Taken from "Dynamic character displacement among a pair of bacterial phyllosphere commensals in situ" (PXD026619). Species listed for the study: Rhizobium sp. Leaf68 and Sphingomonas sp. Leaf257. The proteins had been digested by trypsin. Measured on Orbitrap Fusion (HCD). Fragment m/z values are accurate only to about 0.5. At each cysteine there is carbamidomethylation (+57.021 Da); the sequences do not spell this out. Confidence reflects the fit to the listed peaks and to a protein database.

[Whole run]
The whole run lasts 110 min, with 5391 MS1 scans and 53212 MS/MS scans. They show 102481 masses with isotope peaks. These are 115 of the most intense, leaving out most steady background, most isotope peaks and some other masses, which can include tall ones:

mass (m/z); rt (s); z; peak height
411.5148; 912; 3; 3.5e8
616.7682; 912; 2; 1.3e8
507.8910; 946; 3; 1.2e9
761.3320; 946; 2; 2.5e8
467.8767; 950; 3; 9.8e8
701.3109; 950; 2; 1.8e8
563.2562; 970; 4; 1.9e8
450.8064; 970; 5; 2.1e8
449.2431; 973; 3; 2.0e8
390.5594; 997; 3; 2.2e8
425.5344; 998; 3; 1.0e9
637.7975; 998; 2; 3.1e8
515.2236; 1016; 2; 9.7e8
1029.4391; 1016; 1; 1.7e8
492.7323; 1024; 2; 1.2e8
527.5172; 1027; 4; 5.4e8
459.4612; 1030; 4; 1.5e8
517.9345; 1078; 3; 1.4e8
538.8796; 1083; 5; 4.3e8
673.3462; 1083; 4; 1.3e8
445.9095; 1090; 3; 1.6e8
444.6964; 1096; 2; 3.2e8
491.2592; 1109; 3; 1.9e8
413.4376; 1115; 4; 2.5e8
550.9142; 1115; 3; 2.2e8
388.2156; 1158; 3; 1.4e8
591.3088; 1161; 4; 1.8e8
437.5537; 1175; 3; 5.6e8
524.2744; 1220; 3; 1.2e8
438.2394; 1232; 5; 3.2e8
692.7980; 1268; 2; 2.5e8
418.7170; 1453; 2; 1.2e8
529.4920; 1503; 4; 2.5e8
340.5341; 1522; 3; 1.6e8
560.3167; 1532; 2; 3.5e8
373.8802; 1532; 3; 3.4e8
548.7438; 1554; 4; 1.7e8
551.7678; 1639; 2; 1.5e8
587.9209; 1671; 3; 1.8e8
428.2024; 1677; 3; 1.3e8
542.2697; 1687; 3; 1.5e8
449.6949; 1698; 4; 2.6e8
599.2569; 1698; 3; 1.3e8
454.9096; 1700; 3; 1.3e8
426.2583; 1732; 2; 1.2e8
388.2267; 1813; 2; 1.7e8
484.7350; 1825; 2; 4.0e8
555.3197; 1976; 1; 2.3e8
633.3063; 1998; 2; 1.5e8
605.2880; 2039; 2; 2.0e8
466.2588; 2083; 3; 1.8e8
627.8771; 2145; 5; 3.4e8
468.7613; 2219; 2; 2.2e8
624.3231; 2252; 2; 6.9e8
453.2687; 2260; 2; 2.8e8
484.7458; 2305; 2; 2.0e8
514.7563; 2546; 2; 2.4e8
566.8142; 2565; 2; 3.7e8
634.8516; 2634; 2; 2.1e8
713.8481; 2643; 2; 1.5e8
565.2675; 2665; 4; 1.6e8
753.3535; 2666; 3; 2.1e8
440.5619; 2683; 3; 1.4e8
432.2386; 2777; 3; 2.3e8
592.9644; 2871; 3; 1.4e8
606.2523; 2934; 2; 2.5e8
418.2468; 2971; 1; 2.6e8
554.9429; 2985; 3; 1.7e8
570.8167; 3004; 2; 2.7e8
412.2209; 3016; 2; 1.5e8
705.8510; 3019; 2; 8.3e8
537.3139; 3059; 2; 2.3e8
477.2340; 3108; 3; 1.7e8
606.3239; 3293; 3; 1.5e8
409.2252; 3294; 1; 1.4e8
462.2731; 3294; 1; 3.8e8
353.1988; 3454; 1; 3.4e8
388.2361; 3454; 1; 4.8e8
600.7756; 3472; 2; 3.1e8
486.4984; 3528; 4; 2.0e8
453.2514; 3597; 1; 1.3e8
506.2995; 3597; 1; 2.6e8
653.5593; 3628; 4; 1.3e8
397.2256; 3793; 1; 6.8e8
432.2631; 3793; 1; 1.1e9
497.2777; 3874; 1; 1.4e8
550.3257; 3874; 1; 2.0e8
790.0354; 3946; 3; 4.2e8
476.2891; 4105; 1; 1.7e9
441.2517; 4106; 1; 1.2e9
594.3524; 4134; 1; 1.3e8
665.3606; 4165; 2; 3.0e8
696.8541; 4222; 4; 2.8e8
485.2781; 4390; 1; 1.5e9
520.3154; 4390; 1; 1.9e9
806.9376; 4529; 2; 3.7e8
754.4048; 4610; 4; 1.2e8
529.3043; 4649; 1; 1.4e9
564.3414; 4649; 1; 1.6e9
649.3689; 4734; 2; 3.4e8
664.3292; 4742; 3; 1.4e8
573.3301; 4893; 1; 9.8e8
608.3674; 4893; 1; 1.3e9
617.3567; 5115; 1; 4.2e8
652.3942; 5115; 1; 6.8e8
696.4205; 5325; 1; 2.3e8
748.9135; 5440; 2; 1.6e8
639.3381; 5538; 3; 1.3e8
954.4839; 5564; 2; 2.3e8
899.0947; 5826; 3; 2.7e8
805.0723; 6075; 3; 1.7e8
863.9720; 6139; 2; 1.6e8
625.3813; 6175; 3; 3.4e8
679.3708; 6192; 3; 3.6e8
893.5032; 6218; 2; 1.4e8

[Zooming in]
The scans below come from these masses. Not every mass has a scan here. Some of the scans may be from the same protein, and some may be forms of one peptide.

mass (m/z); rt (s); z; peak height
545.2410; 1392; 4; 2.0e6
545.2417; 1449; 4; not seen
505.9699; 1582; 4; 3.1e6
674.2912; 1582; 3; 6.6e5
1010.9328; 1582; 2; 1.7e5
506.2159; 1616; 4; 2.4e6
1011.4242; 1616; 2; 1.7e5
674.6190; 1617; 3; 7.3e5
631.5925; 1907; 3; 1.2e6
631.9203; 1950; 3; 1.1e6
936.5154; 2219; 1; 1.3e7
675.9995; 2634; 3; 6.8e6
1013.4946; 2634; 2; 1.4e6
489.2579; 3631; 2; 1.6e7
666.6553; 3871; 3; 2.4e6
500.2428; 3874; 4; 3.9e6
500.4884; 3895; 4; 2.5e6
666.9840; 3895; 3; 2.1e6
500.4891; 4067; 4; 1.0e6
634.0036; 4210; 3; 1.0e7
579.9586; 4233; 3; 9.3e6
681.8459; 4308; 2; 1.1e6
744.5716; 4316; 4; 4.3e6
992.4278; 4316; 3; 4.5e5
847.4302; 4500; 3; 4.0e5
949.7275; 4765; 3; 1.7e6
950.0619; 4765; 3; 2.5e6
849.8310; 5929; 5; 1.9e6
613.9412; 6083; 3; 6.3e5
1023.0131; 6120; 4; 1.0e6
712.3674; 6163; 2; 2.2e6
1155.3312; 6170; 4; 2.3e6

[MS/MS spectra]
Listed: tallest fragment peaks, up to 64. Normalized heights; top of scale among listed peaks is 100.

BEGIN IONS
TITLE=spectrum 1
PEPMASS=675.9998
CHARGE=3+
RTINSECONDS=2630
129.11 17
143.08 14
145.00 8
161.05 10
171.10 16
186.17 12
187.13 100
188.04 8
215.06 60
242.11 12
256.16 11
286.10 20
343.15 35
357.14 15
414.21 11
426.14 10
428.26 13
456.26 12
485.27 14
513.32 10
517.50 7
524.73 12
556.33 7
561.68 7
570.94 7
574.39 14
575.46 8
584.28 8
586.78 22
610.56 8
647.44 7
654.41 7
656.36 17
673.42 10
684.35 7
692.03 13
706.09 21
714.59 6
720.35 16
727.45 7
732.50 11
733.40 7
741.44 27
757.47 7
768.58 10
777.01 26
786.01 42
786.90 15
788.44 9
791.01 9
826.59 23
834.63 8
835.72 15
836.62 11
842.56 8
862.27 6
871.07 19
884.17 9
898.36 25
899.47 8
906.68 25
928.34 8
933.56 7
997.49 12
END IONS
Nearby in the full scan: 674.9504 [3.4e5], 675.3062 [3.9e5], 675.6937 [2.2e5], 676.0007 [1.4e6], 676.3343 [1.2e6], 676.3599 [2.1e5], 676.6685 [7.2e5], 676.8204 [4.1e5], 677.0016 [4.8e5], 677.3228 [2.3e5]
Top hit: DVAGLGDRNPNEDVGKEVAA
Chance of being right: 99%
Could also be: none in contention
Source protein: 2Fe-2S iron-sulfur cluster-binding protein (N4G62_02780, A0ABU5LLY9, Sphingomonas sanguinis)
Fragment ions: y2-H2O = 143.08, y2 = 161.05, a2 = 187.13, b2 = 215.06, y3-H2O = 242.11, b3 = 286.10, b4 = 343.15, a5 = 428.26, b5 = 456.26, a6 = 485.27, b6 = 513.32, y6 = 574.39, y7-NH3 = 656.36, y7 = 673.42, y14²⁺ = 757.47, y15-H2O²⁺ = 777.01, y15²⁺ = 786.01, y8 = 788.44, y16²⁺ = 842.56, y17²⁺ = 871.07, b17²⁺ = 884.17, b9 = 898.36, b9 iso1 = 899.47, y18²⁺ = 906.68, b18²⁺ = 933.56

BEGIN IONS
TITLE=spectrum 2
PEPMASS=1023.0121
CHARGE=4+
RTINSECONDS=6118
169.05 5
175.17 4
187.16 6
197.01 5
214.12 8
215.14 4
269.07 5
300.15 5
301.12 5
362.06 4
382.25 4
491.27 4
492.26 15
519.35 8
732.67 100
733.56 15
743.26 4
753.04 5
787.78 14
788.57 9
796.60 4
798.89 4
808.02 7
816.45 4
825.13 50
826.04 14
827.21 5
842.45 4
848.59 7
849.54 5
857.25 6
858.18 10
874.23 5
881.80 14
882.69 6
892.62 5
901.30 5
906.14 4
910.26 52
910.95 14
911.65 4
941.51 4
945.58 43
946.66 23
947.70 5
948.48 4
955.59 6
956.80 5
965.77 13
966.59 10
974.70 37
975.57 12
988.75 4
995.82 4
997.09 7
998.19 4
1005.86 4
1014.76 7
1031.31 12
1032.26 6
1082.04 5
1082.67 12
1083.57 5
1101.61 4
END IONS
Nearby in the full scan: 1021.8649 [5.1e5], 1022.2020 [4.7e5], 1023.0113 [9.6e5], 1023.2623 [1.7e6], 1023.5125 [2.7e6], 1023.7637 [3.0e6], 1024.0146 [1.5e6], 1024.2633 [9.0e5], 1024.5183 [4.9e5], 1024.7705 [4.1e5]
Top hit: VNSCLTLAVMHQDDEITTIEGLGQPGNLHPLQDAFVR
Chance of being right: 99%
Could also be: none in contention
Source protein: 2Fe-2S iron-sulfur cluster-binding protein (N4G62_02780, A0ABU5LLY9, Sphingomonas sanguinis)
Fragment ions: y1 = 175.17, b2 = 214.12, y4 = 492.26, y13²⁺ = 732.67, y15²⁺ = 825.13, b8-NH3 = 842.45, y7 = 848.59, y7 iso1 = 849.54, y16²⁺ = 881.80, y17²⁺ = 910.26, b9-NH3 = 941.51, y8 = 945.58, y8 iso1 = 946.66, y18-H2O²⁺ = 965.77, y18²⁺ = 974.70, y19²⁺ = 1031.31, y9 = 1082.67, y9 iso1 = 1083.57

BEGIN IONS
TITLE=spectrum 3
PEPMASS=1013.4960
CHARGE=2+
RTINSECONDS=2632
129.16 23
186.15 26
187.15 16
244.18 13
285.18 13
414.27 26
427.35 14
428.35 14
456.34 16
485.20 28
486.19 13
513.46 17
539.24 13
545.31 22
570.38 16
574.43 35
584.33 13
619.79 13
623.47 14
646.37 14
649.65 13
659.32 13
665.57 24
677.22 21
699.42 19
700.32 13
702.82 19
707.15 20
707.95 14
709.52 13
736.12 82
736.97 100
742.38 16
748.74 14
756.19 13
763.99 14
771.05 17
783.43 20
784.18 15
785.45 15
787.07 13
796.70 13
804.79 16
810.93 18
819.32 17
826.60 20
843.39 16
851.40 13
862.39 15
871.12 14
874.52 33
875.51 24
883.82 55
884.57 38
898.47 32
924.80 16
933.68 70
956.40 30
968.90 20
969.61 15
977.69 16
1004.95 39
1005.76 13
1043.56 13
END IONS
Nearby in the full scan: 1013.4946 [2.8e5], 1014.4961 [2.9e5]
The same neutral mass as scan 1, at another charge and at about the same time. Recurring here: that scan's b5, b6, b9, b17²⁺, b18²⁺, y6 and y17²⁺.
Top hit: DVAGLGDRNPNEDVGKEVAA
Chance of being right: 99%
Could also be: none in contention
Source protein: 2Fe-2S iron-sulfur cluster-binding protein (N4G62_02780, A0ABU5LLY9, Sphingomonas sanguinis)
Fragment ions: b5 = 456.34, a6 = 485.20, b6 = 513.46, y6 = 574.43, y17²⁺ = 871.12, b17²⁺ = 883.82, b9 = 898.47, b18²⁺ = 933.68, p-H2O²⁺ = 1004.95

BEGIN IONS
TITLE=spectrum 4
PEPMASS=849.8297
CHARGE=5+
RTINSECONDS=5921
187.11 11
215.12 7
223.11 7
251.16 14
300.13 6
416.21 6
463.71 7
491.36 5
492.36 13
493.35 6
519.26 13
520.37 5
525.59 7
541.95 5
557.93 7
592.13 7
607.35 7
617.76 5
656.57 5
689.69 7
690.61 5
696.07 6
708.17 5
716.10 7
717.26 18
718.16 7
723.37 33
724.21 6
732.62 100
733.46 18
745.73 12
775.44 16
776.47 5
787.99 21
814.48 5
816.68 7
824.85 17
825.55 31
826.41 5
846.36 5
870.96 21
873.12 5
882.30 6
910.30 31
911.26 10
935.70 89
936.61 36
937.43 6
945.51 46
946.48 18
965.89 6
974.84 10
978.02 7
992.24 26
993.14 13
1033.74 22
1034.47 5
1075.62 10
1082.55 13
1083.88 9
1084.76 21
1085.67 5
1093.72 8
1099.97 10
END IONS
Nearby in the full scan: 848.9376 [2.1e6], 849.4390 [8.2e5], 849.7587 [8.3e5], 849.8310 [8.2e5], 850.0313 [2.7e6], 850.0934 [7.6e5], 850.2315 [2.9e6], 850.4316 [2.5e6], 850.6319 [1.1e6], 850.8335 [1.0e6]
Relative to scan 2, the neutral mass is about 156.09 Da heavier. Recurring here: that scan's y4, y8, y9, y13²⁺, y15²⁺, y17²⁺ and y18²⁺.
Top hit: RVNSCLTLAVMHQDDEITTIEGLGQPGNLHPLQDAFVR
Chance of being right: 90%
Could also be: none in contention
Source protein: 2Fe-2S iron-sulfur cluster-binding protein (N4G62_02780, A0ABU5LLY9, Sphingomonas sanguinis)
Fragment ions: y4 = 492.36, y4 iso1 = 493.35, y9²⁺ = 541.95, b10²⁺ = 557.93, y5 = 607.35, y6-H2O = 717.26, y6-H2O iso1 = 718.16, y13²⁺ = 732.62, b7-NH3 = 814.48, y15²⁺ = 824.85, b15²⁺ = 870.96, y17²⁺ = 910.30, b16²⁺ = 935.70, y8 = 945.51, y8 iso1 = 946.48, y18²⁺ = 974.84, b17²⁺ = 992.24, y9 = 1082.55

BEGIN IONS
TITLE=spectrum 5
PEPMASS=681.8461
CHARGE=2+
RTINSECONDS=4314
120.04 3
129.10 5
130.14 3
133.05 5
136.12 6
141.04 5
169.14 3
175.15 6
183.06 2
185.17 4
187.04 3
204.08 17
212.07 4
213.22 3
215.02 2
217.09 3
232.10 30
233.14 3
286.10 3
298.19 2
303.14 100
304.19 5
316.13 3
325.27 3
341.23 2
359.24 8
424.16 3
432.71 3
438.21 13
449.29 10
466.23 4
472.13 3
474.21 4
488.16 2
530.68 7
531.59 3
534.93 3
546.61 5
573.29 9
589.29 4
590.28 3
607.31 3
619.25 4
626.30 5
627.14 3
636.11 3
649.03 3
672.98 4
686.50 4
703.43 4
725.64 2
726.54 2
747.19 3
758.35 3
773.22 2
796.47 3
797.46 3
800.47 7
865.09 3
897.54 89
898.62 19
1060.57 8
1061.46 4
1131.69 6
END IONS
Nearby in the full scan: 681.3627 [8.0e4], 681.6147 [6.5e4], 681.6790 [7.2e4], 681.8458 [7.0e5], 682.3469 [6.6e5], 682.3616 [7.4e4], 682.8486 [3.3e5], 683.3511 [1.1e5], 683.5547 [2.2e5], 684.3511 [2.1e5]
Top hit: CAAYPNIVDAIR
Chance of being right: 99%
Could also be: none in contention
Source protein: 2Fe-2S iron-sulfur cluster-binding protein (N4G62_02780, A0ABU5LLY9, Sphingomonas sanguinis)
Fragment ions: a1 = 133.05, imm Y = 136.12, y1 = 175.15, a2 = 204.08, b2 = 232.10, b3 = 303.14, y3-H2O = 341.23, y3 = 359.24, a4 = 438.21, y8²⁺ = 449.29, b4 = 466.23, y4 = 474.21, y5 = 573.29, y6 = 686.50, y7 = 800.47, y8 = 897.54, y8 iso1 = 898.62, y9 = 1060.57, y9 iso1 = 1061.46, y10 = 1131.69

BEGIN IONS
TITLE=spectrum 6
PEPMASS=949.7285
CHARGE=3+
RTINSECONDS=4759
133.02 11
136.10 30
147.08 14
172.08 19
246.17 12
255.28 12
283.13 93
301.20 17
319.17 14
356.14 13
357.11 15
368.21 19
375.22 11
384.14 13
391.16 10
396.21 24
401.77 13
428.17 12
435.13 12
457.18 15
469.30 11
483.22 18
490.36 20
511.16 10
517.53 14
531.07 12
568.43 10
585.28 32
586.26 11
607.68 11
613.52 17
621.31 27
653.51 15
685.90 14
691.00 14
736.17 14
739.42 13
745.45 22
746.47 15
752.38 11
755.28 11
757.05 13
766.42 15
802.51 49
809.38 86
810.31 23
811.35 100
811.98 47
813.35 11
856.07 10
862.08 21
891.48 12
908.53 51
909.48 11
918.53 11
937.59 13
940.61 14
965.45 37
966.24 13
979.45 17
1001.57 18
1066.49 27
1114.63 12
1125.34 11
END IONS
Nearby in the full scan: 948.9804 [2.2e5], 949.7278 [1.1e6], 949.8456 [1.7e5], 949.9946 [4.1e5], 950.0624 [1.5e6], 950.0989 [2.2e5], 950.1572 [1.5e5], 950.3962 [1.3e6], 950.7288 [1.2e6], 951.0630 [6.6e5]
Top hit: HDGFQCGYCTPGQICSAVGMMDEVK
Chance of being right: 99%
Could also be: none in contention
Source protein: 2Fe-2S iron-sulfur cluster-binding protein (N4G62_02780, A0ABU5LLY9, Sphingomonas sanguinis)
Fragment ions: imm Y = 136.10, y1 = 147.08, y2 = 246.17, y3 = 375.22, b7²⁺ = 401.77, b4 = 457.18, b8²⁺ = 483.22, y4 = 490.36, b5 = 585.28, b5 iso1 = 586.26, y5 = 621.31, b12²⁺ = 691.00, b6 = 745.45, y6 = 752.38, y7 = 809.38, y7 iso1 = 810.31, b14²⁺ or y15²⁺ = 811.35, y16²⁺ = 862.08, b15²⁺ or y8-NH3 = 891.48, y8 = 908.53, y8 iso1 = 909.48, b8 = 965.45, y9 = 979.45, y10 = 1066.49

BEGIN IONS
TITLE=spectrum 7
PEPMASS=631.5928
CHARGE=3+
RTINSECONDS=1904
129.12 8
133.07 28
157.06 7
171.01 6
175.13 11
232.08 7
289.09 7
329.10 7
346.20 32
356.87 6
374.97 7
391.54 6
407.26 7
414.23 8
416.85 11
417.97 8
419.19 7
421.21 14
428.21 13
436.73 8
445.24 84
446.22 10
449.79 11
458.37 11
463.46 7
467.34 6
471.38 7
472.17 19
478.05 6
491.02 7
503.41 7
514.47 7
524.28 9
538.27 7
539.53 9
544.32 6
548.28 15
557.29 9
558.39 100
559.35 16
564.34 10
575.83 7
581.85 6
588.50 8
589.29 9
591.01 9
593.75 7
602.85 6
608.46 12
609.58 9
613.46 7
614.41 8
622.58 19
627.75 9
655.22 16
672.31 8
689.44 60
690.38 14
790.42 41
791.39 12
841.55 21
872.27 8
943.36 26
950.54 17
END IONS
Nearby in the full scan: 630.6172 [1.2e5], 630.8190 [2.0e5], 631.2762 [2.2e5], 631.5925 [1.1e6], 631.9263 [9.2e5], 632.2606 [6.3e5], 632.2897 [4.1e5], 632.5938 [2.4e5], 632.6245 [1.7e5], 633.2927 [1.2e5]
Top hit: GCDHGQCGACTMLVNGR
Chance of being right: 99%
Could also be: none in contention
Source protein: 2Fe-2S iron-sulfur cluster-binding protein (N4G62_02780, A0ABU5LLY9, Sphingomonas sanguinis)
Fragment ions: y1-H2O = 157.06, y1 = 175.13, y2 = 232.08, y3 = 346.20, y4-NH3 or b8-NH3²⁺ = 428.21, b8²⁺ = 436.73, y4 = 445.24, y4 iso1 = 446.22, b9²⁺ = 472.17, y5 = 558.39, y5 iso1 = 559.35, b11-H2O²⁺ = 593.75, b11²⁺ = 602.85, b6 = 655.22, y6 = 689.44, y6 iso1 = 690.38, y7 = 790.42, y7 iso1 = 791.39, b8 = 872.27, b9 = 943.36, y8 = 950.54

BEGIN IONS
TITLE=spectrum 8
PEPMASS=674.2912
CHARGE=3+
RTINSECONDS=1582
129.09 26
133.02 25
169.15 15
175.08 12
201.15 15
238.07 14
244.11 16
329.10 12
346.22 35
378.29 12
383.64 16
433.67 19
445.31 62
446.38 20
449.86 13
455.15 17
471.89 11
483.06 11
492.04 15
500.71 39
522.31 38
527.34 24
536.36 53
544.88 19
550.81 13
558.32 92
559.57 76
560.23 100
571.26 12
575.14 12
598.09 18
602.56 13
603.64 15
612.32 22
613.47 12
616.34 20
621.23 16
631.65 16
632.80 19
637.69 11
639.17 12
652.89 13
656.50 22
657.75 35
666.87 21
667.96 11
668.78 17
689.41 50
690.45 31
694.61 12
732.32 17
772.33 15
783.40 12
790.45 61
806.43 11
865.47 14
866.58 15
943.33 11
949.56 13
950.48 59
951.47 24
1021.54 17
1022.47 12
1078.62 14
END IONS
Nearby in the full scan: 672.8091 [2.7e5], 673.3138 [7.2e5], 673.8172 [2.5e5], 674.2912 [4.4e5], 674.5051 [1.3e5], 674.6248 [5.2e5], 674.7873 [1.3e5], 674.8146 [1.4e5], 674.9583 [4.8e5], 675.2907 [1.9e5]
Compared with scan 7, this peptide measures about 128.10 Da heavier. The peaks in common include that scan's y1, y4, y5, y6, y7 and y8. Moved by the same mass, divided by the ion's charge: that scan's b6 to 783.40 (b7 here), b8²⁺ to 500.71 (b9²⁺ here), b9²⁺ to 536.36 (b10²⁺ here), b11²⁺ to 666.87 (b12²⁺ here).
Top hit: KGCDHGQCGACTMLVNGR
Chance of being right: 99%
Could also be: none in contention
Source protein: 2Fe-2S iron-sulfur cluster-binding protein (N4G62_02780, A0ABU5LLY9, Sphingomonas sanguinis)
Fragment ions: b2-NH3 = 169.15, y1 = 175.08, y3 or b3 = 346.22, y4 = 445.31, y4 iso1 = 446.38, b9²⁺ = 500.71, b10-H2O²⁺ = 527.34, b10²⁺ = 536.36, y5 = 558.32, y15³⁺ or b15³⁺ = 559.57, b11²⁺ or b17³⁺ = 616.34, b12-H2O²⁺ = 657.75, b12²⁺ = 666.87, y6 = 689.41, b13²⁺ = 732.32, b7 = 783.40, y7 = 790.45, b8 = 943.33, y8 = 950.48, y8 iso1 = 951.47, y9 = 1021.54, y9 iso1 = 1022.47, y10 = 1078.62

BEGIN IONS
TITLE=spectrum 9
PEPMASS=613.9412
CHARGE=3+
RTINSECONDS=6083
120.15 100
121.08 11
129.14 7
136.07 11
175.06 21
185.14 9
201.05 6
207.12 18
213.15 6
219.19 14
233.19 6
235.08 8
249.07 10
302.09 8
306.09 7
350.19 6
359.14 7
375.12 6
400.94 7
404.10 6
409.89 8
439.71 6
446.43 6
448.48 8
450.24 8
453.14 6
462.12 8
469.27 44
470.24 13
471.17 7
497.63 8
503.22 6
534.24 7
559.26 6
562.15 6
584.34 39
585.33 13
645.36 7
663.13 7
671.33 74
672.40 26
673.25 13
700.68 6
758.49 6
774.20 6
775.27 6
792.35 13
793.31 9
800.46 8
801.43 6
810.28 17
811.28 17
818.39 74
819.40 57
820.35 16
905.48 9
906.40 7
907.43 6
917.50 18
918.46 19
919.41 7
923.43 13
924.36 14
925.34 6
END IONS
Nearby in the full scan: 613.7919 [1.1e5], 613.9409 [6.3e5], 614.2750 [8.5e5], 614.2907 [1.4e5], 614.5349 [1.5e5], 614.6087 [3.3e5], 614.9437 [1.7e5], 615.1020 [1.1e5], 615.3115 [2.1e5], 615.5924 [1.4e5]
Top hit: none found

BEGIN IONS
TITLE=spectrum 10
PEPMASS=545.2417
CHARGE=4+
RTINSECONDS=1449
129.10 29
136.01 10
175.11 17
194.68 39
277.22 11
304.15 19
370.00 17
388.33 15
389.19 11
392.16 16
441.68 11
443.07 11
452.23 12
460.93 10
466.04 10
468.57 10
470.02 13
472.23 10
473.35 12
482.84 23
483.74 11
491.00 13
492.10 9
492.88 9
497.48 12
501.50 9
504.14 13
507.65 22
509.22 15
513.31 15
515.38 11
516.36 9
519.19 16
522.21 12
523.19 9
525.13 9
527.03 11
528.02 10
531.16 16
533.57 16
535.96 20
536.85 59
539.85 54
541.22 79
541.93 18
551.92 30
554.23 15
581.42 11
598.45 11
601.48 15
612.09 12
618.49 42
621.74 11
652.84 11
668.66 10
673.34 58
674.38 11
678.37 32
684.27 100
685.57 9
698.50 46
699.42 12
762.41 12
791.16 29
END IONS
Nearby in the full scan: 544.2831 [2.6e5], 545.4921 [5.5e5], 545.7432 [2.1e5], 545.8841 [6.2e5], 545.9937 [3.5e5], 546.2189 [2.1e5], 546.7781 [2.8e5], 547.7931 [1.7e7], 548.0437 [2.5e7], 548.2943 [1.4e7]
Top hit: KGCDHGQCGACTMLVDGRR
Chance of being right: 99%
Could also be: none in contention
Source protein: 2Fe-2S iron-sulfur cluster-binding protein (N4G62_02780, A0ABU5LLY9, Sphingomonas sanguinis) (or a close relative)
Fragment ions: y1 = 175.11, y3²⁺ = 194.68, y3 = 388.33, b8²⁺ = 472.23, y9²⁺ = 554.23, y11²⁺ = 618.49, y18³⁺ = 684.27, y12²⁺ = 698.50, y13²⁺ = 762.41, y14²⁺ = 791.16

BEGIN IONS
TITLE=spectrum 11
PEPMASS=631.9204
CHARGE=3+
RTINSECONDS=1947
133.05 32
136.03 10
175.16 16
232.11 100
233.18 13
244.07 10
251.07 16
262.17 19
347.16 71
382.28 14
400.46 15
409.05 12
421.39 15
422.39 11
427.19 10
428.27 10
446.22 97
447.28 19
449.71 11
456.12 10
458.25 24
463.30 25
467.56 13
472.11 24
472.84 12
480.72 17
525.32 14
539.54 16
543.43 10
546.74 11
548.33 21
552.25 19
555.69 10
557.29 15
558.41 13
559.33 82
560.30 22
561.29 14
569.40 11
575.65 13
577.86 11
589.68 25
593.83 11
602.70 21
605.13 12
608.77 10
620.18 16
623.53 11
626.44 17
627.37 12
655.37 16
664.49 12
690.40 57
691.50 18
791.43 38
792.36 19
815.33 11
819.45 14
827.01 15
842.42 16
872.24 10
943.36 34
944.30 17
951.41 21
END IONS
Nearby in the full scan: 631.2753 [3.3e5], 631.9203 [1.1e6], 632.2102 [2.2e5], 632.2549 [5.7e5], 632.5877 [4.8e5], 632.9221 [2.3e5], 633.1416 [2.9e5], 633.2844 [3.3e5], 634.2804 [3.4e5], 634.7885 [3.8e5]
Top hit: GCDHGQCGACTMLVDGR
Chance of being right: 99%
Could also be: none in contention
Source protein: 2Fe-2S iron-sulfur cluster-binding protein (N4G62_02780, A0ABU5LLY9, Sphingomonas sanguinis) (or a close relative)
Fragment ions: y1 = 175.16, y2 = 232.11, y3 = 347.16, y4 = 446.22, y4 iso1 = 447.28, b9-H2O²⁺ = 463.30, b9²⁺ = 472.11, b10²⁺ = 552.25, y5 = 559.33, y5 iso1 = 560.30, b11-H2O²⁺ = 593.83, b11²⁺ = 602.70, y11²⁺ = 620.18, y6 = 690.40, y6 iso1 = 691.50, y7 = 791.43, y7 iso1 = 792.36, b7 = 815.33, b8 = 872.24, b9 = 943.36, b9 iso1 = 944.30, y8 = 951.41

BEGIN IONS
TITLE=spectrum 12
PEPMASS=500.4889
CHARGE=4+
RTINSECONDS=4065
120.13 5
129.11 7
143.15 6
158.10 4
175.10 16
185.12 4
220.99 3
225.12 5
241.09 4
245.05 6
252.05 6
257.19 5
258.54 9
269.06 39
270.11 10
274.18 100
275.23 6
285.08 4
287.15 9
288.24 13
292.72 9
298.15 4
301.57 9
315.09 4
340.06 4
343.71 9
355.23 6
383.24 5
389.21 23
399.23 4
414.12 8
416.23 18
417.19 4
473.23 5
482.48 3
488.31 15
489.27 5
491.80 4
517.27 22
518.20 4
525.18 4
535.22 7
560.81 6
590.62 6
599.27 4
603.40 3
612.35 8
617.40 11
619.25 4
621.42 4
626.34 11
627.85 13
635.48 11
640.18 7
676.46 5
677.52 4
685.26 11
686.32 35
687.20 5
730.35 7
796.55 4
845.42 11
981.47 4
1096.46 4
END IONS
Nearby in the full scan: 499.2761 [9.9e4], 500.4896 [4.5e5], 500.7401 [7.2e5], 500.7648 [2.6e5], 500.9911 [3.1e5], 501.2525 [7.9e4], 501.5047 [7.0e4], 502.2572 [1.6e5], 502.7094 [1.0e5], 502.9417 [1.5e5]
Top hit: MHFTIN[Deamidated]GQSHDIEVDVR
Chance of being right: 95%
Could also be: none in contention
Source protein: 2Fe-2S iron-sulfur cluster-binding protein (N4G62_02780, A0ABU5LLY9, Sphingomonas sanguinis)
Fragment ions: imm F = 120.13, y1-NH3 = 158.10, y1 = 175.10, a2 = 241.09, y2-NH3 = 257.19, b2 = 269.06, y2 = 274.18, y3 = 389.21, b3 = 416.23, b3 iso1 = 417.19, y4 = 488.31, y8²⁺ = 491.80, b4 = 517.27, b4 iso1 = 518.20, y9²⁺ = 535.22, b5-H2O = 612.35, y5 = 617.40, b11-H2O²⁺ = 626.34, y11²⁺ = 627.85, b11²⁺ = 635.48, y12²⁺ = 685.26, y6 = 730.35, y7 = 845.42

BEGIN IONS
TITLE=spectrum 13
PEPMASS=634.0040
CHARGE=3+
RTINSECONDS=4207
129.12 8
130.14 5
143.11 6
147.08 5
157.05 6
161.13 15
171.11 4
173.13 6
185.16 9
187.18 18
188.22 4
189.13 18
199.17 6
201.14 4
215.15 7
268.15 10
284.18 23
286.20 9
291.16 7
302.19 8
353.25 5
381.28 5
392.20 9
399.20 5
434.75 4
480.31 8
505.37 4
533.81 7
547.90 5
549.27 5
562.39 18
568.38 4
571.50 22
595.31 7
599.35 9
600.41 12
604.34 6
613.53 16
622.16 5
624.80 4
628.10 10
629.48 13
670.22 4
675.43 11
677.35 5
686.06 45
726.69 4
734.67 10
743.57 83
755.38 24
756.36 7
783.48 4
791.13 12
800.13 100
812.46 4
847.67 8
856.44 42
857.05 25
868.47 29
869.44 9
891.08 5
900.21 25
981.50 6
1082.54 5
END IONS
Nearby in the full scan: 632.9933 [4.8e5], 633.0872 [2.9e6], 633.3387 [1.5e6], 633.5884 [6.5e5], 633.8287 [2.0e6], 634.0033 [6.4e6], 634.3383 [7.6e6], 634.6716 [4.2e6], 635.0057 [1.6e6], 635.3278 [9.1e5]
Top hit: TSLLDLCREHLGLTGSK
Chance of being right: 99%
Could also be: none in contention
Source protein: 2Fe-2S iron-sulfur cluster-binding protein (N4G62_02780, A0ABU5LLY9, Sphingomonas sanguinis)
Fragment ions: y1-H2O = 129.12, y1 = 147.08, a2 = 161.13, b2-H2O = 171.11, b2 = 189.13, b3-H2O = 284.18, y3 = 291.16, b3 = 302.19, y4 = 392.20, b8²⁺ = 480.31, y5 = 505.37, y10²⁺ = 549.27, y6 = 562.39, y15³⁺ = 571.50, y16³⁺ = 600.41, b10²⁺ = 613.53, p-H2O³⁺ = 628.10, y11²⁺ = 629.48, y7 = 675.43, y12²⁺ = 686.06, y13²⁺ = 743.57, b13²⁺ = 755.38, y14-H2O²⁺ = 791.13, y14²⁺ = 800.13, y8 = 812.46, y15-H2O²⁺ = 847.67, y15²⁺ = 856.44, b16-H2O²⁺ = 868.47, y16²⁺ = 900.21

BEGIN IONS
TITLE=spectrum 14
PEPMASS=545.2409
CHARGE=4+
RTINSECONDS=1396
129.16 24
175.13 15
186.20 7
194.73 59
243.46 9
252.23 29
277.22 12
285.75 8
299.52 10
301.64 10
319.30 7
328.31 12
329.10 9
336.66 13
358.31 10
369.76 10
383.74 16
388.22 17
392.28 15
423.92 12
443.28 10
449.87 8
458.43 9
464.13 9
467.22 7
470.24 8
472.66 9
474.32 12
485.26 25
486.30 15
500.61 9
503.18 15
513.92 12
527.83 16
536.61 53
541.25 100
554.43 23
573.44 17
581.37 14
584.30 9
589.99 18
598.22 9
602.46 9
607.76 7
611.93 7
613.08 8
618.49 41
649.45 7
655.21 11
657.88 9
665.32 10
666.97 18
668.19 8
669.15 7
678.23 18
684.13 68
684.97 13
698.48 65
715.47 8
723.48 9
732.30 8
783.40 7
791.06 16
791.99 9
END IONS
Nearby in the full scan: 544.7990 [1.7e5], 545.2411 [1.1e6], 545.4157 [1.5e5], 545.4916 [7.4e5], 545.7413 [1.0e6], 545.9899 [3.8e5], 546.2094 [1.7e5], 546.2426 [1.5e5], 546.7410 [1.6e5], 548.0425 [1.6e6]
Same precursor as scan 10. The peaks in common include that scan's y1, y3, y3²⁺, y9²⁺, y11²⁺, y12²⁺, y14²⁺ and y18³⁺.
Top hit: KGCDHGQCGACTMLVDGRR
Chance of being right: 99%
Could also be: none in contention
Source protein: 2Fe-2S iron-sulfur cluster-binding protein (N4G62_02780, A0ABU5LLY9, Sphingomonas sanguinis) (or a close relative)
Fragment ions: y1 = 175.13, b2 = 186.20, y3²⁺ = 194.73, y4²⁺ = 252.23, y3 = 388.22, b7²⁺ = 392.28, y7²⁺ = 423.92, y4-H2O = 485.26, b9²⁺ = 500.61, y4 = 503.18, b10²⁺ = 536.61, y9²⁺ = 554.43, y5-H2O = 584.30, y10²⁺ = 589.99, b5 = 598.22, y5 = 602.46, y16³⁺ = 611.93, y11²⁺ = 618.49, b6 = 655.21, b12²⁺ = 666.97, y18³⁺ = 684.13, y12²⁺ = 698.48, y6 = 715.47, b13²⁺ = 732.30, b7 = 783.40, y14²⁺ = 791.06

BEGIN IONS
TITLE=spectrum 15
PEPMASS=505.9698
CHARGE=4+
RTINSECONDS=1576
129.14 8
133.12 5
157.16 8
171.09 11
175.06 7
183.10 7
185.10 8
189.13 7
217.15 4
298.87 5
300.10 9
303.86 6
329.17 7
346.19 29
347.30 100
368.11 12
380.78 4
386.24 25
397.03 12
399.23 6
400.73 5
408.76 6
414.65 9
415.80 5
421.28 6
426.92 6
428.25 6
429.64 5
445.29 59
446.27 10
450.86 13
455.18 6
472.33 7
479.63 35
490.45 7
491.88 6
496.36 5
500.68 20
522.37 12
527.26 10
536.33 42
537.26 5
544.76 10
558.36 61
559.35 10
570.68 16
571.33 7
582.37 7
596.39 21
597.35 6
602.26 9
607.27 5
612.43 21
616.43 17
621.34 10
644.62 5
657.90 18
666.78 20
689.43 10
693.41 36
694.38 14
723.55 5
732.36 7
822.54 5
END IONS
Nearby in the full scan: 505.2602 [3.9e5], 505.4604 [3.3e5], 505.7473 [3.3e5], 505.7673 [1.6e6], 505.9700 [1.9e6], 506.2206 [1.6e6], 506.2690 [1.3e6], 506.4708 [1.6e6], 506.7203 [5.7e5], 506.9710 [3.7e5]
The same neutral mass as scan 8, in a different charge state and at about the same time. The peaks in common include scan 8's b9²⁺, b10²⁺, b12²⁺, b13²⁺, y1, y4, y5 and y6.
Top hit: KGCDHGQCGACTMLVNGR
Chance of being right: 99%
Could also be: none in contention
Source protein: 2Fe-2S iron-sulfur cluster-binding protein (N4G62_02780, A0ABU5LLY9, Sphingomonas sanguinis)
Fragment ions: y1-H2O = 157.16, y1 = 175.06, b5²⁺ = 300.10, y3 or b3 = 346.19, y4-NH3 = 428.25, y4 = 445.29, y4 iso1 = 446.27, b8²⁺ = 472.33, b9²⁺ = 500.68, b10-H2O²⁺ = 527.26, b10²⁺ = 536.33, y5 = 558.36, y5 iso1 = 559.35, b11²⁺ = 616.43, b12-H2O²⁺ = 657.90, b12²⁺ = 666.78, y6 = 689.43, b13²⁺ = 732.36

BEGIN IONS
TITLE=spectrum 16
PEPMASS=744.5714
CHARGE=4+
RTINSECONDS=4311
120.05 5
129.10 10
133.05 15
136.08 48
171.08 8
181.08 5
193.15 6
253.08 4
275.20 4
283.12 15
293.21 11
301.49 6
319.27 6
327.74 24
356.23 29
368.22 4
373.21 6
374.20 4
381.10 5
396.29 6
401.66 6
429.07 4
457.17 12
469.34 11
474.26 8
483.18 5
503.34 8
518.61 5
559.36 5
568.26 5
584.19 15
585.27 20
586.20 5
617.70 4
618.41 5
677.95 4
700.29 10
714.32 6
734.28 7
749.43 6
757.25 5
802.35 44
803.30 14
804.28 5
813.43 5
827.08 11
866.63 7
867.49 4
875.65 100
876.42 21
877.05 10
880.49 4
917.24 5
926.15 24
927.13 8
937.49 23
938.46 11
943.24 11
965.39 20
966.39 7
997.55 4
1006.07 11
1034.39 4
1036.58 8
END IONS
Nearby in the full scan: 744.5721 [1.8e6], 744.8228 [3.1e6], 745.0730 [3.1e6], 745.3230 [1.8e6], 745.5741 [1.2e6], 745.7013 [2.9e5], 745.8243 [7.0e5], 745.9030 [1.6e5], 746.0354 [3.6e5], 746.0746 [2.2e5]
Against scan 6, the neutral mass is about 128.09 Da heavier. The peaks in common include scan 6's b4, b5, b7²⁺, b8 and b8²⁺. Moved by the same mass: that scan's y1 to 275.20 (y2 here), y3 to 503.34 (y4 here), y4 to 618.41 (y5 here), y5 to 749.43 (y6 here), y6 to 880.49 (y7 here).
Top hit: HDGFQCGYCTPGQICSAVGMMDEVKK
Chance of being right: 99%
Could also be: none in contention
Source protein: 2Fe-2S iron-sulfur cluster-binding protein (N4G62_02780, A0ABU5LLY9, Sphingomonas sanguinis)
Fragment ions: imm F = 120.05, y1-H2O = 129.10, imm Y = 136.08, b2 = 253.08, y2 = 275.20, b5²⁺ = 293.21, y3-H2O = 356.23, b6²⁺ = 373.21, b7²⁺ = 401.66, b4 = 457.17, y8²⁺ = 469.34, b8²⁺ = 483.18, y4 = 503.34, b5-NH3 = 568.26, y16³⁺ = 584.19, b5 = 585.27, b5 iso1 = 586.20, y5 = 618.41, y12²⁺ = 677.95, y6 = 749.43, b7 = 802.35, b7 iso1 = 803.30, y15²⁺ = 827.08, y16²⁺ = 875.65, y7 = 880.49, y17²⁺ = 926.15, y8 = 937.49, y8 iso1 = 938.46, b8 = 965.39, b8 iso1 = 966.39, y18²⁺ = 1006.07, y9 = 1036.58

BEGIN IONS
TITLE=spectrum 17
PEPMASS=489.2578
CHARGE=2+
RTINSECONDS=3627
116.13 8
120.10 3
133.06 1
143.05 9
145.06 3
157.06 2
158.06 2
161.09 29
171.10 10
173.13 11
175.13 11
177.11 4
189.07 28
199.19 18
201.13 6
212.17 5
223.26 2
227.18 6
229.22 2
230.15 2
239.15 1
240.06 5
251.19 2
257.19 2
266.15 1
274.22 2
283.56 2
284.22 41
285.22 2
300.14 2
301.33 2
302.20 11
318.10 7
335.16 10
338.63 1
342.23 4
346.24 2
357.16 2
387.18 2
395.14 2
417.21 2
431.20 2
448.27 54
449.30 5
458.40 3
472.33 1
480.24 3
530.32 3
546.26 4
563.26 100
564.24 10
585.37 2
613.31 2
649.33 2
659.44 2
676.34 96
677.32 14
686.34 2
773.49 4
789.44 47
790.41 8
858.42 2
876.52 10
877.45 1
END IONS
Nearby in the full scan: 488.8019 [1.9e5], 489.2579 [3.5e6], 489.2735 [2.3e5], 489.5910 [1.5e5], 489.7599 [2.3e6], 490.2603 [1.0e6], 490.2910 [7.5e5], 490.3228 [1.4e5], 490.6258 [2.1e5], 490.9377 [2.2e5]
Top hit: TSLLDLCR
Chance of being right: 99%
Could also be: none in contention
Source protein: 2Fe-2S iron-sulfur cluster-binding protein (N4G62_02780, A0ABU5LLY9, Sphingomonas sanguinis)
Fragment ions: y1-H2O = 157.06, a2 = 161.09, b2-H2O = 171.10, y1 = 175.13, b2 = 189.07, a3 = 274.22, b3-H2O = 284.22, b3 = 302.20, y2-NH3 = 318.10, y2 = 335.16, y3-NH3 = 431.20, y3 = 448.27, y3 iso1 = 449.30, p-H2O²⁺ = 480.24, b5 = 530.32, y4-NH3 = 546.26, y4 = 563.26, y4 iso1 = 564.24, y5 = 676.34, y5 iso1 = 677.32, y6 = 789.44, y6 iso1 = 790.41, y7-H2O = 858.42, y7 = 876.52, y7 iso1 = 877.45

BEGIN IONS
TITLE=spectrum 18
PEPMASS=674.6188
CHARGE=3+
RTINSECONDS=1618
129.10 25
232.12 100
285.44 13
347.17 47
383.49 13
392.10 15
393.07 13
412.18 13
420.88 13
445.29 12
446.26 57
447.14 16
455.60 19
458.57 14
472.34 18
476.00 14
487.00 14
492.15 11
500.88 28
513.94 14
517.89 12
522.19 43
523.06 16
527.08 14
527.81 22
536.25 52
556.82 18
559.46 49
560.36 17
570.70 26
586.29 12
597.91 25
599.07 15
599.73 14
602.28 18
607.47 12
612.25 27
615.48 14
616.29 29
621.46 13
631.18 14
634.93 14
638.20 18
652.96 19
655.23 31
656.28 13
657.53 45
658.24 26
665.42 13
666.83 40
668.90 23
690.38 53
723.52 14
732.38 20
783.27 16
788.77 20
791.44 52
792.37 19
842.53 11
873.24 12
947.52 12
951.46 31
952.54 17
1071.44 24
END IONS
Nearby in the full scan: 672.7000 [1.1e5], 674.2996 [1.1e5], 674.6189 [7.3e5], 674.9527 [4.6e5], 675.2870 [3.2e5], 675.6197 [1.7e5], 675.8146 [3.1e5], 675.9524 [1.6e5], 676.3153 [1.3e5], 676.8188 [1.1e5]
Against scan 11, the neutral mass is about 128.10 Da heavier. Shared peaks include scan 11's y2, y3, y4, y6, y7 and y8. Shifted by that mass, divided by the ion's charge: that scan's b9 to 1071.44 (b10 here), b9²⁺ to 536.25 (b10²⁺ here), b10²⁺ to 616.29 (b11²⁺ here), b11²⁺ to 666.83 (b12²⁺ here).
Top hit: KGCDHGQCGACTMLVDGR
Chance of being right: 99%
Could also be: none in contention
Source protein: 2Fe-2S iron-sulfur cluster-binding protein (N4G62_02780, A0ABU5LLY9, Sphingomonas sanguinis) (or a close relative)
Fragment ions: y2 = 232.12, y3 = 347.17, y4 = 446.26, y4 iso1 = 447.14, b8²⁺ = 472.34, b9²⁺ = 500.88, b10²⁺ = 536.25, y5 or b15³⁺ = 559.46, b11²⁺ = 616.29, b6 = 655.23, b6 iso1 = 656.28, b12²⁺ = 666.83, p-H2O³⁺ = 668.90, y6 = 690.38, b13²⁺ = 732.38, b7 = 783.27, b14²⁺ = 788.77, y7 = 791.44, y7 iso1 = 792.37, y17²⁺ = 947.52, y8 = 951.46, y8 iso1 = 952.54, b10 = 1071.44

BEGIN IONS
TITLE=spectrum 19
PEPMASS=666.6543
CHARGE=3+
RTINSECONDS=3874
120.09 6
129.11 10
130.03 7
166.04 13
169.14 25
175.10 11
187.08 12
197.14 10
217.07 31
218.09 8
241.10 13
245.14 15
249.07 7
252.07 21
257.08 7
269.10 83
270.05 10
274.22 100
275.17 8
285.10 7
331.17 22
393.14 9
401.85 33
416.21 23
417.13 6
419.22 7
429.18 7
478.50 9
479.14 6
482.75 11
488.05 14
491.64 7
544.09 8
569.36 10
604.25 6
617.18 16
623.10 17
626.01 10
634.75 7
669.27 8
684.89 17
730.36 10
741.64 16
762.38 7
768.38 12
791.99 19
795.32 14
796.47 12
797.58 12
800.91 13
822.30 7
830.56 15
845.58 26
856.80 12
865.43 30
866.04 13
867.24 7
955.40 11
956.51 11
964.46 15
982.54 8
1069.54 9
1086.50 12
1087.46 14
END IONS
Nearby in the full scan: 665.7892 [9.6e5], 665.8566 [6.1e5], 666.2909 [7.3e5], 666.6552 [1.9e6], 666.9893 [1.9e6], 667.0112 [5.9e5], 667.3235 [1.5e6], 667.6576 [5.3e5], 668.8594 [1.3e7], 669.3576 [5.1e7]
Compared with scan 12, the neutral mass is about 0.99 Da lighter. The peaks in common include that scan's y1, y2, y4, y5, y6, y7, y8²⁺ and y12²⁺.
Top hit: MHFTINGQSHDIEVDVR
Chance of being right: 99%
Could also be: none in contention
Source protein: 2Fe-2S iron-sulfur cluster-binding protein (N4G62_02780, A0ABU5LLY9, Sphingomonas sanguinis)
Fragment ions: imm F = 120.09, y1 = 175.10, a2 = 241.10, y2-NH3 = 257.08, b2 = 269.10, y2 = 274.22, b3 = 416.21, b3 iso1 = 417.13, y11³⁺ = 419.22, y4 = 488.05, y8²⁺ = 491.64, y5 = 617.18, y16³⁺ = 623.10, b11-H2O²⁺ = 626.01, b11²⁺ = 634.75, y12²⁺ = 684.89, y6 = 730.36, y13²⁺ = 741.64, y14²⁺ = 791.99, y7 = 845.58, y15²⁺ = 865.43, y8 = 982.54, y9 = 1069.54

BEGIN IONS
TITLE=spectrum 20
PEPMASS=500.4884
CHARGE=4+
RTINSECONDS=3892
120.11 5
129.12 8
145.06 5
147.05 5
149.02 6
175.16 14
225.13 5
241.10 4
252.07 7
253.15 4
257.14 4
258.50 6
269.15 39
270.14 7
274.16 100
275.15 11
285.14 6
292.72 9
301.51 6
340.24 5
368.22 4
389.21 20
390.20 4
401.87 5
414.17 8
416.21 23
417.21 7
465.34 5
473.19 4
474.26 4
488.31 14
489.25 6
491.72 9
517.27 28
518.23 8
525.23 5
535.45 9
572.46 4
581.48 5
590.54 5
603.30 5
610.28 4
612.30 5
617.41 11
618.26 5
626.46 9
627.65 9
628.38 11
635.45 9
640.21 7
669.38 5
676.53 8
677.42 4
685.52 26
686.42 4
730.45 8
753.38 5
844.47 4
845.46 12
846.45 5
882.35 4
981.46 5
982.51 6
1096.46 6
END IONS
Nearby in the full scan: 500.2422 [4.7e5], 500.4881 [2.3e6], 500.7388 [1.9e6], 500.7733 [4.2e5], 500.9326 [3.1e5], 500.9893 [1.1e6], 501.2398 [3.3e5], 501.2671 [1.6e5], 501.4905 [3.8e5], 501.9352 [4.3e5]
Same precursor as scan 12, but 3 min earlier. Recurring here: that scan's y4, y5, y6, y7, y8²⁺, y9²⁺, y11²⁺ and y12²⁺.
Top hit: MHFTIN[Deamidated]GQSHDIEVDVR
Chance of being right: 95%
Could also be: none in contention
Source protein: 2Fe-2S iron-sulfur cluster-binding protein (N4G62_02780, A0ABU5LLY9, Sphingomonas sanguinis)
Fragment ions: imm F = 120.11, y1 = 175.16, a2 = 241.10, y2-NH3 = 257.14, b2 = 269.15, y2 = 274.16, y3 = 389.21, y3 iso1 = 390.20, b3 = 416.21, b3 iso1 = 417.21, y4 = 488.31, y8²⁺ = 491.72, b4 = 517.27, b4 iso1 = 518.23, y9²⁺ = 535.45, b5-H2O = 612.30, y5 = 617.41, y5 iso1 = 618.26, b11-H2O²⁺ = 626.46, y11²⁺ = 627.65, b11²⁺ = 635.45, y12²⁺ = 685.52, y6 = 730.45, y7 = 845.46, y7 iso1 = 846.45, y8 = 982.51

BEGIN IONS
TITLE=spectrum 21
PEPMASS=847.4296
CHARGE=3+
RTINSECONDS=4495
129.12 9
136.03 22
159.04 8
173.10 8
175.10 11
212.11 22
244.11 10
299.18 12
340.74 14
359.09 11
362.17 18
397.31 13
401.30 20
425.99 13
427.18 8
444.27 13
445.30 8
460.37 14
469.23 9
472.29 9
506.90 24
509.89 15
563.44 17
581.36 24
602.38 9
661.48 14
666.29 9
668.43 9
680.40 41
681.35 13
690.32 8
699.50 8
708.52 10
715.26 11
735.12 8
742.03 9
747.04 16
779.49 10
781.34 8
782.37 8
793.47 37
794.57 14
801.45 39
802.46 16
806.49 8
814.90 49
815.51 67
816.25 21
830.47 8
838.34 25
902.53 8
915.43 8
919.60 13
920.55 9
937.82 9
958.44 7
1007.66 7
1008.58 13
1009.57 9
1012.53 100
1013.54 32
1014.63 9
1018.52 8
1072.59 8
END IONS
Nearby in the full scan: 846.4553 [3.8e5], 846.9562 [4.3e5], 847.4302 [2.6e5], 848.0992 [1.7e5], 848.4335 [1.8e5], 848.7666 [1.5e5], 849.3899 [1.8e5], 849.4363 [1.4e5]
Top hit: HGDSAIVIGSVDYTLPNPNGGTVTR
Chance of being right: 90%
Could also be: none in contention
Source protein: DUF4440 domain-containing protein (SB4_18675, A0A147IJ51, Sphingomonas sanguinis)
Fragment ions: imm Y = 136.03, y1 = 175.10, b7²⁺ = 340.74, b8²⁺ or b4 = 397.31, y8²⁺ = 401.30, b9²⁺ = 425.99, b10²⁺ = 469.23, y10²⁺ = 506.90, y11²⁺ or b6-H2O = 563.44, b6 = 581.36, b7 = 680.40, b7 iso1 = 681.35, b14-H2O²⁺ = 699.50, b14²⁺ = 708.52, b8 = 793.47, b8 iso1 = 794.57, y8 = 801.45, y9 = 915.43, a11 = 1008.58, y10 = 1012.53, y10 iso1 = 1013.54, b11-H2O = 1018.52, y21²⁺ = 1072.59

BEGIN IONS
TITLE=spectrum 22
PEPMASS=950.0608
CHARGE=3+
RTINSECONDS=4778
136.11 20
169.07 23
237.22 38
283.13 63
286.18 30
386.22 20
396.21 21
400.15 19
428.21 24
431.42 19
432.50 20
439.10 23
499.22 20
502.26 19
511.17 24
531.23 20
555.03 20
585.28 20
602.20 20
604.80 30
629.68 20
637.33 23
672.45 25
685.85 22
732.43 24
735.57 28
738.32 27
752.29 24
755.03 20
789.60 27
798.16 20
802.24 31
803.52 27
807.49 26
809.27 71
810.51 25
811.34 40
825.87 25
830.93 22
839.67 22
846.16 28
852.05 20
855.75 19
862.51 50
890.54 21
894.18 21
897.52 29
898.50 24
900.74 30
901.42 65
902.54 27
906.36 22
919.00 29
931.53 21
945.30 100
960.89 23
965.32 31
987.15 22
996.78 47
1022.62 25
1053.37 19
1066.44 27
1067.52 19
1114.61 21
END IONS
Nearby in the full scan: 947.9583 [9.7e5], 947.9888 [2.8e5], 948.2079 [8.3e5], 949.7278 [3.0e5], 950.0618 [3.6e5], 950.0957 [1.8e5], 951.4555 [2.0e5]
Top hit: HDGFQCGYCTPGQICSAVGMMDEVK at M+1
Chance of being right: 80%
Could also be: none in contention
Source protein: 2Fe-2S iron-sulfur cluster-binding protein (N4G62_02780, A0ABU5LLY9, Sphingomonas sanguinis), if the peptide is right
Fragment ions: imm Y = 136.11, b4-H2O = 439.10, b5 = 585.28, y6 = 752.29, b13²⁺ = 755.03, b7 = 802.24, y7 = 809.27, y15²⁺ or b14²⁺ = 811.34, b8 = 965.32, y10 = 1066.44, y10 iso1 = 1067.52

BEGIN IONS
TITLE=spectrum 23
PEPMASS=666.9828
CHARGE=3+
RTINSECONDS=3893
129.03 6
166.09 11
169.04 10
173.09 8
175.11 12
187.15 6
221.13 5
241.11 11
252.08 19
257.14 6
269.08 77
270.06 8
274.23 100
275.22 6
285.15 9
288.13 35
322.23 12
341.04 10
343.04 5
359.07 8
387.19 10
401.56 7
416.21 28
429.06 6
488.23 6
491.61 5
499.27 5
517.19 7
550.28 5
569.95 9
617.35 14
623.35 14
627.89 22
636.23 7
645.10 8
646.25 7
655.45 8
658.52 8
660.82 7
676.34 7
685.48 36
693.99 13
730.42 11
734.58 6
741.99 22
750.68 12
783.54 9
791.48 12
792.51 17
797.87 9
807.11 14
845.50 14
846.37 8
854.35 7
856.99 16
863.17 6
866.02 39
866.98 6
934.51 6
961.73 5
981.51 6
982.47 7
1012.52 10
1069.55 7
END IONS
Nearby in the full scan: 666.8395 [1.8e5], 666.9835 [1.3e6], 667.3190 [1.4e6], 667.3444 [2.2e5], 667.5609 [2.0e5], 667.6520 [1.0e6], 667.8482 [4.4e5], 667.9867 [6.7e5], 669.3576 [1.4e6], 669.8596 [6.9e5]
Same neutral mass as scan 12, at another charge, but 3 min earlier. The peaks in common include that scan's y1, y2, y4, y5, y6, y7, y11²⁺ and y12²⁺.
Top hit: MHFTIN[Deamidated]GQSHDIEVDVR
Chance of being right: 95%
Could also be: none in contention
Source protein: 2Fe-2S iron-sulfur cluster-binding protein (N4G62_02780, A0ABU5LLY9, Sphingomonas sanguinis)
Fragment ions: y1 = 175.11, a2 = 241.11, y2-NH3 = 257.14, b2 = 269.08, y2 = 274.23, b3 = 416.21, y4 = 488.23, b4-H2O = 499.27, b4 = 517.19, y5 = 617.35, y16³⁺ = 623.35, y11²⁺ = 627.89, y12-H2O²⁺ = 676.34, y12²⁺ = 685.48, y6 = 730.42, y13²⁺ = 741.99, y14-H2O²⁺ = 783.54, y14²⁺ = 792.51, y7 = 845.50, y7 iso1 = 846.37, b15-H2O²⁺ = 854.35, y15-H2O²⁺ = 856.99, y15²⁺ = 866.02, y16²⁺ = 934.51, y8 = 982.47, y9 = 1069.55

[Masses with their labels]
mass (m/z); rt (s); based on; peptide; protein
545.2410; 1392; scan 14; KGCDHGQCGACTMLVDGRR; 2Fe-2S iron-sulfur cluster-binding protein (A0ABU5LLY9) (or a close relative)
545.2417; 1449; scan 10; KGCDHGQCGACTMLVDGRR; 2Fe-2S iron-sulfur cluster-binding protein (A0ABU5LLY9) (or a close relative)
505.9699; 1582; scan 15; KGCDHGQCGACTMLVNGR; 2Fe-2S iron-sulfur cluster-binding protein (A0ABU5LLY9)
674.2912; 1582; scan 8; KGCDHGQCGACTMLVNGR; 2Fe-2S iron-sulfur cluster-binding protein (A0ABU5LLY9)
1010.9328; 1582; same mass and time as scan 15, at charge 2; KGCDHGQCGACTMLVNGR; 2Fe-2S iron-sulfur cluster-binding protein (A0ABU5LLY9)
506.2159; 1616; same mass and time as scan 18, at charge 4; KGCDHGQCGACTMLVDGR; 2Fe-2S iron-sulfur cluster-binding protein (A0ABU5LLY9) (or a close relative)
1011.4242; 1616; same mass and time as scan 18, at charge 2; KGCDHGQCGACTMLVDGR; 2Fe-2S iron-sulfur cluster-binding protein (A0ABU5LLY9) (or a close relative)
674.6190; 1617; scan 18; KGCDHGQCGACTMLVDGR; 2Fe-2S iron-sulfur cluster-binding protein (A0ABU5LLY9) (or a close relative)
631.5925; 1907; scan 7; GCDHGQCGACTMLVNGR; 2Fe-2S iron-sulfur cluster-binding protein (A0ABU5LLY9)
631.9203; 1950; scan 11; GCDHGQCGACTMLVDGR; 2Fe-2S iron-sulfur cluster-binding protein (A0ABU5LLY9) (or a close relative)
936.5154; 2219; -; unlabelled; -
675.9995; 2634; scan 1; DVAGLGDRNPNEDVGKEVAA; 2Fe-2S iron-sulfur cluster-binding protein (A0ABU5LLY9)
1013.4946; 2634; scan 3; DVAGLGDRNPNEDVGKEVAA; 2Fe-2S iron-sulfur cluster-binding protein (A0ABU5LLY9)
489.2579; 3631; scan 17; TSLLDLCR; 2Fe-2S iron-sulfur cluster-binding protein (A0ABU5LLY9)
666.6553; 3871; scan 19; MHFTINGQSHDIEVDVR; 2Fe-2S iron-sulfur cluster-binding protein (A0ABU5LLY9)
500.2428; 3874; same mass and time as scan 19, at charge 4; MHFTINGQSHDIEVDVR; 2Fe-2S iron-sulfur cluster-binding protein (A0ABU5LLY9)
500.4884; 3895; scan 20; MHFTIN[Deamidated]GQSHDIEVDVR; 2Fe-2S iron-sulfur cluster-binding protein (A0ABU5LLY9)
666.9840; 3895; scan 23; MHFTIN[Deamidated]GQSHDIEVDVR; 2Fe-2S iron-sulfur cluster-binding protein (A0ABU5LLY9)
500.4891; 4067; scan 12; MHFTIN[Deamidated]GQSHDIEVDVR; 2Fe-2S iron-sulfur cluster-binding protein (A0ABU5LLY9)
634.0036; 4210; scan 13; TSLLDLCREHLGLTGSK; 2Fe-2S iron-sulfur cluster-binding protein (A0ABU5LLY9)
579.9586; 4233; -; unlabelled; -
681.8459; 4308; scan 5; CAAYPNIVDAIR; 2Fe-2S iron-sulfur cluster-binding protein (A0ABU5LLY9)
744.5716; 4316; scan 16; HDGFQCGYCTPGQICSAVGMMDEVKK; 2Fe-2S iron-sulfur cluster-binding protein (A0ABU5LLY9)
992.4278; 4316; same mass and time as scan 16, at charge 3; HDGFQCGYCTPGQICSAVGMMDEVKK; 2Fe-2S iron-sulfur cluster-binding protein (A0ABU5LLY9)
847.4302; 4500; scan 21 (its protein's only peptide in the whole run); HGDSAIVIGSVDYTLPNPNGGTVTR; DUF4440 domain-containing protein (A0A147IJ51) (rests on one peptide)
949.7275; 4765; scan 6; HDGFQCGYCTPGQICSAVGMMDEVK; 2Fe-2S iron-sulfur cluster-binding protein (A0ABU5LLY9)
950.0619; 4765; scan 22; HDGFQCGYCTPGQICSAVGMMDEVK at M+1 (uncertain); 2Fe-2S iron-sulfur cluster-binding protein (A0ABU5LLY9), if the peptide is right
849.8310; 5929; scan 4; RVNSCLTLAVMHQDDEITTIEGLGQPGNLHPLQDAFVR; 2Fe-2S iron-sulfur cluster-binding protein (A0ABU5LLY9)
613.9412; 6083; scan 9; unlabelled; -
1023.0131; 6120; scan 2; VNSCLTLAVMHQDDEITTIEGLGQPGNLHPLQDAFVR; 2Fe-2S iron-sulfur cluster-binding protein (A0ABU5LLY9)
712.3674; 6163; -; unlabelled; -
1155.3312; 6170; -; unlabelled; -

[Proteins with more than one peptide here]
- Scans 1, 2, 3, 4, 5, 6, 7, 8, 10, 11, 12, 13, 14, 15, 16, 17, 18, 19, 20 and 23: 14 peptides of 2Fe-2S iron-sulfur cluster-binding protein (N4G62_02780, A0ABU5LLY9, Sphingomonas sanguinis). These scans cover residues 1-116 and 147-178 of its 178 residues. 3 of the peptides could also come from a close relative. Scan 22 may belong here too.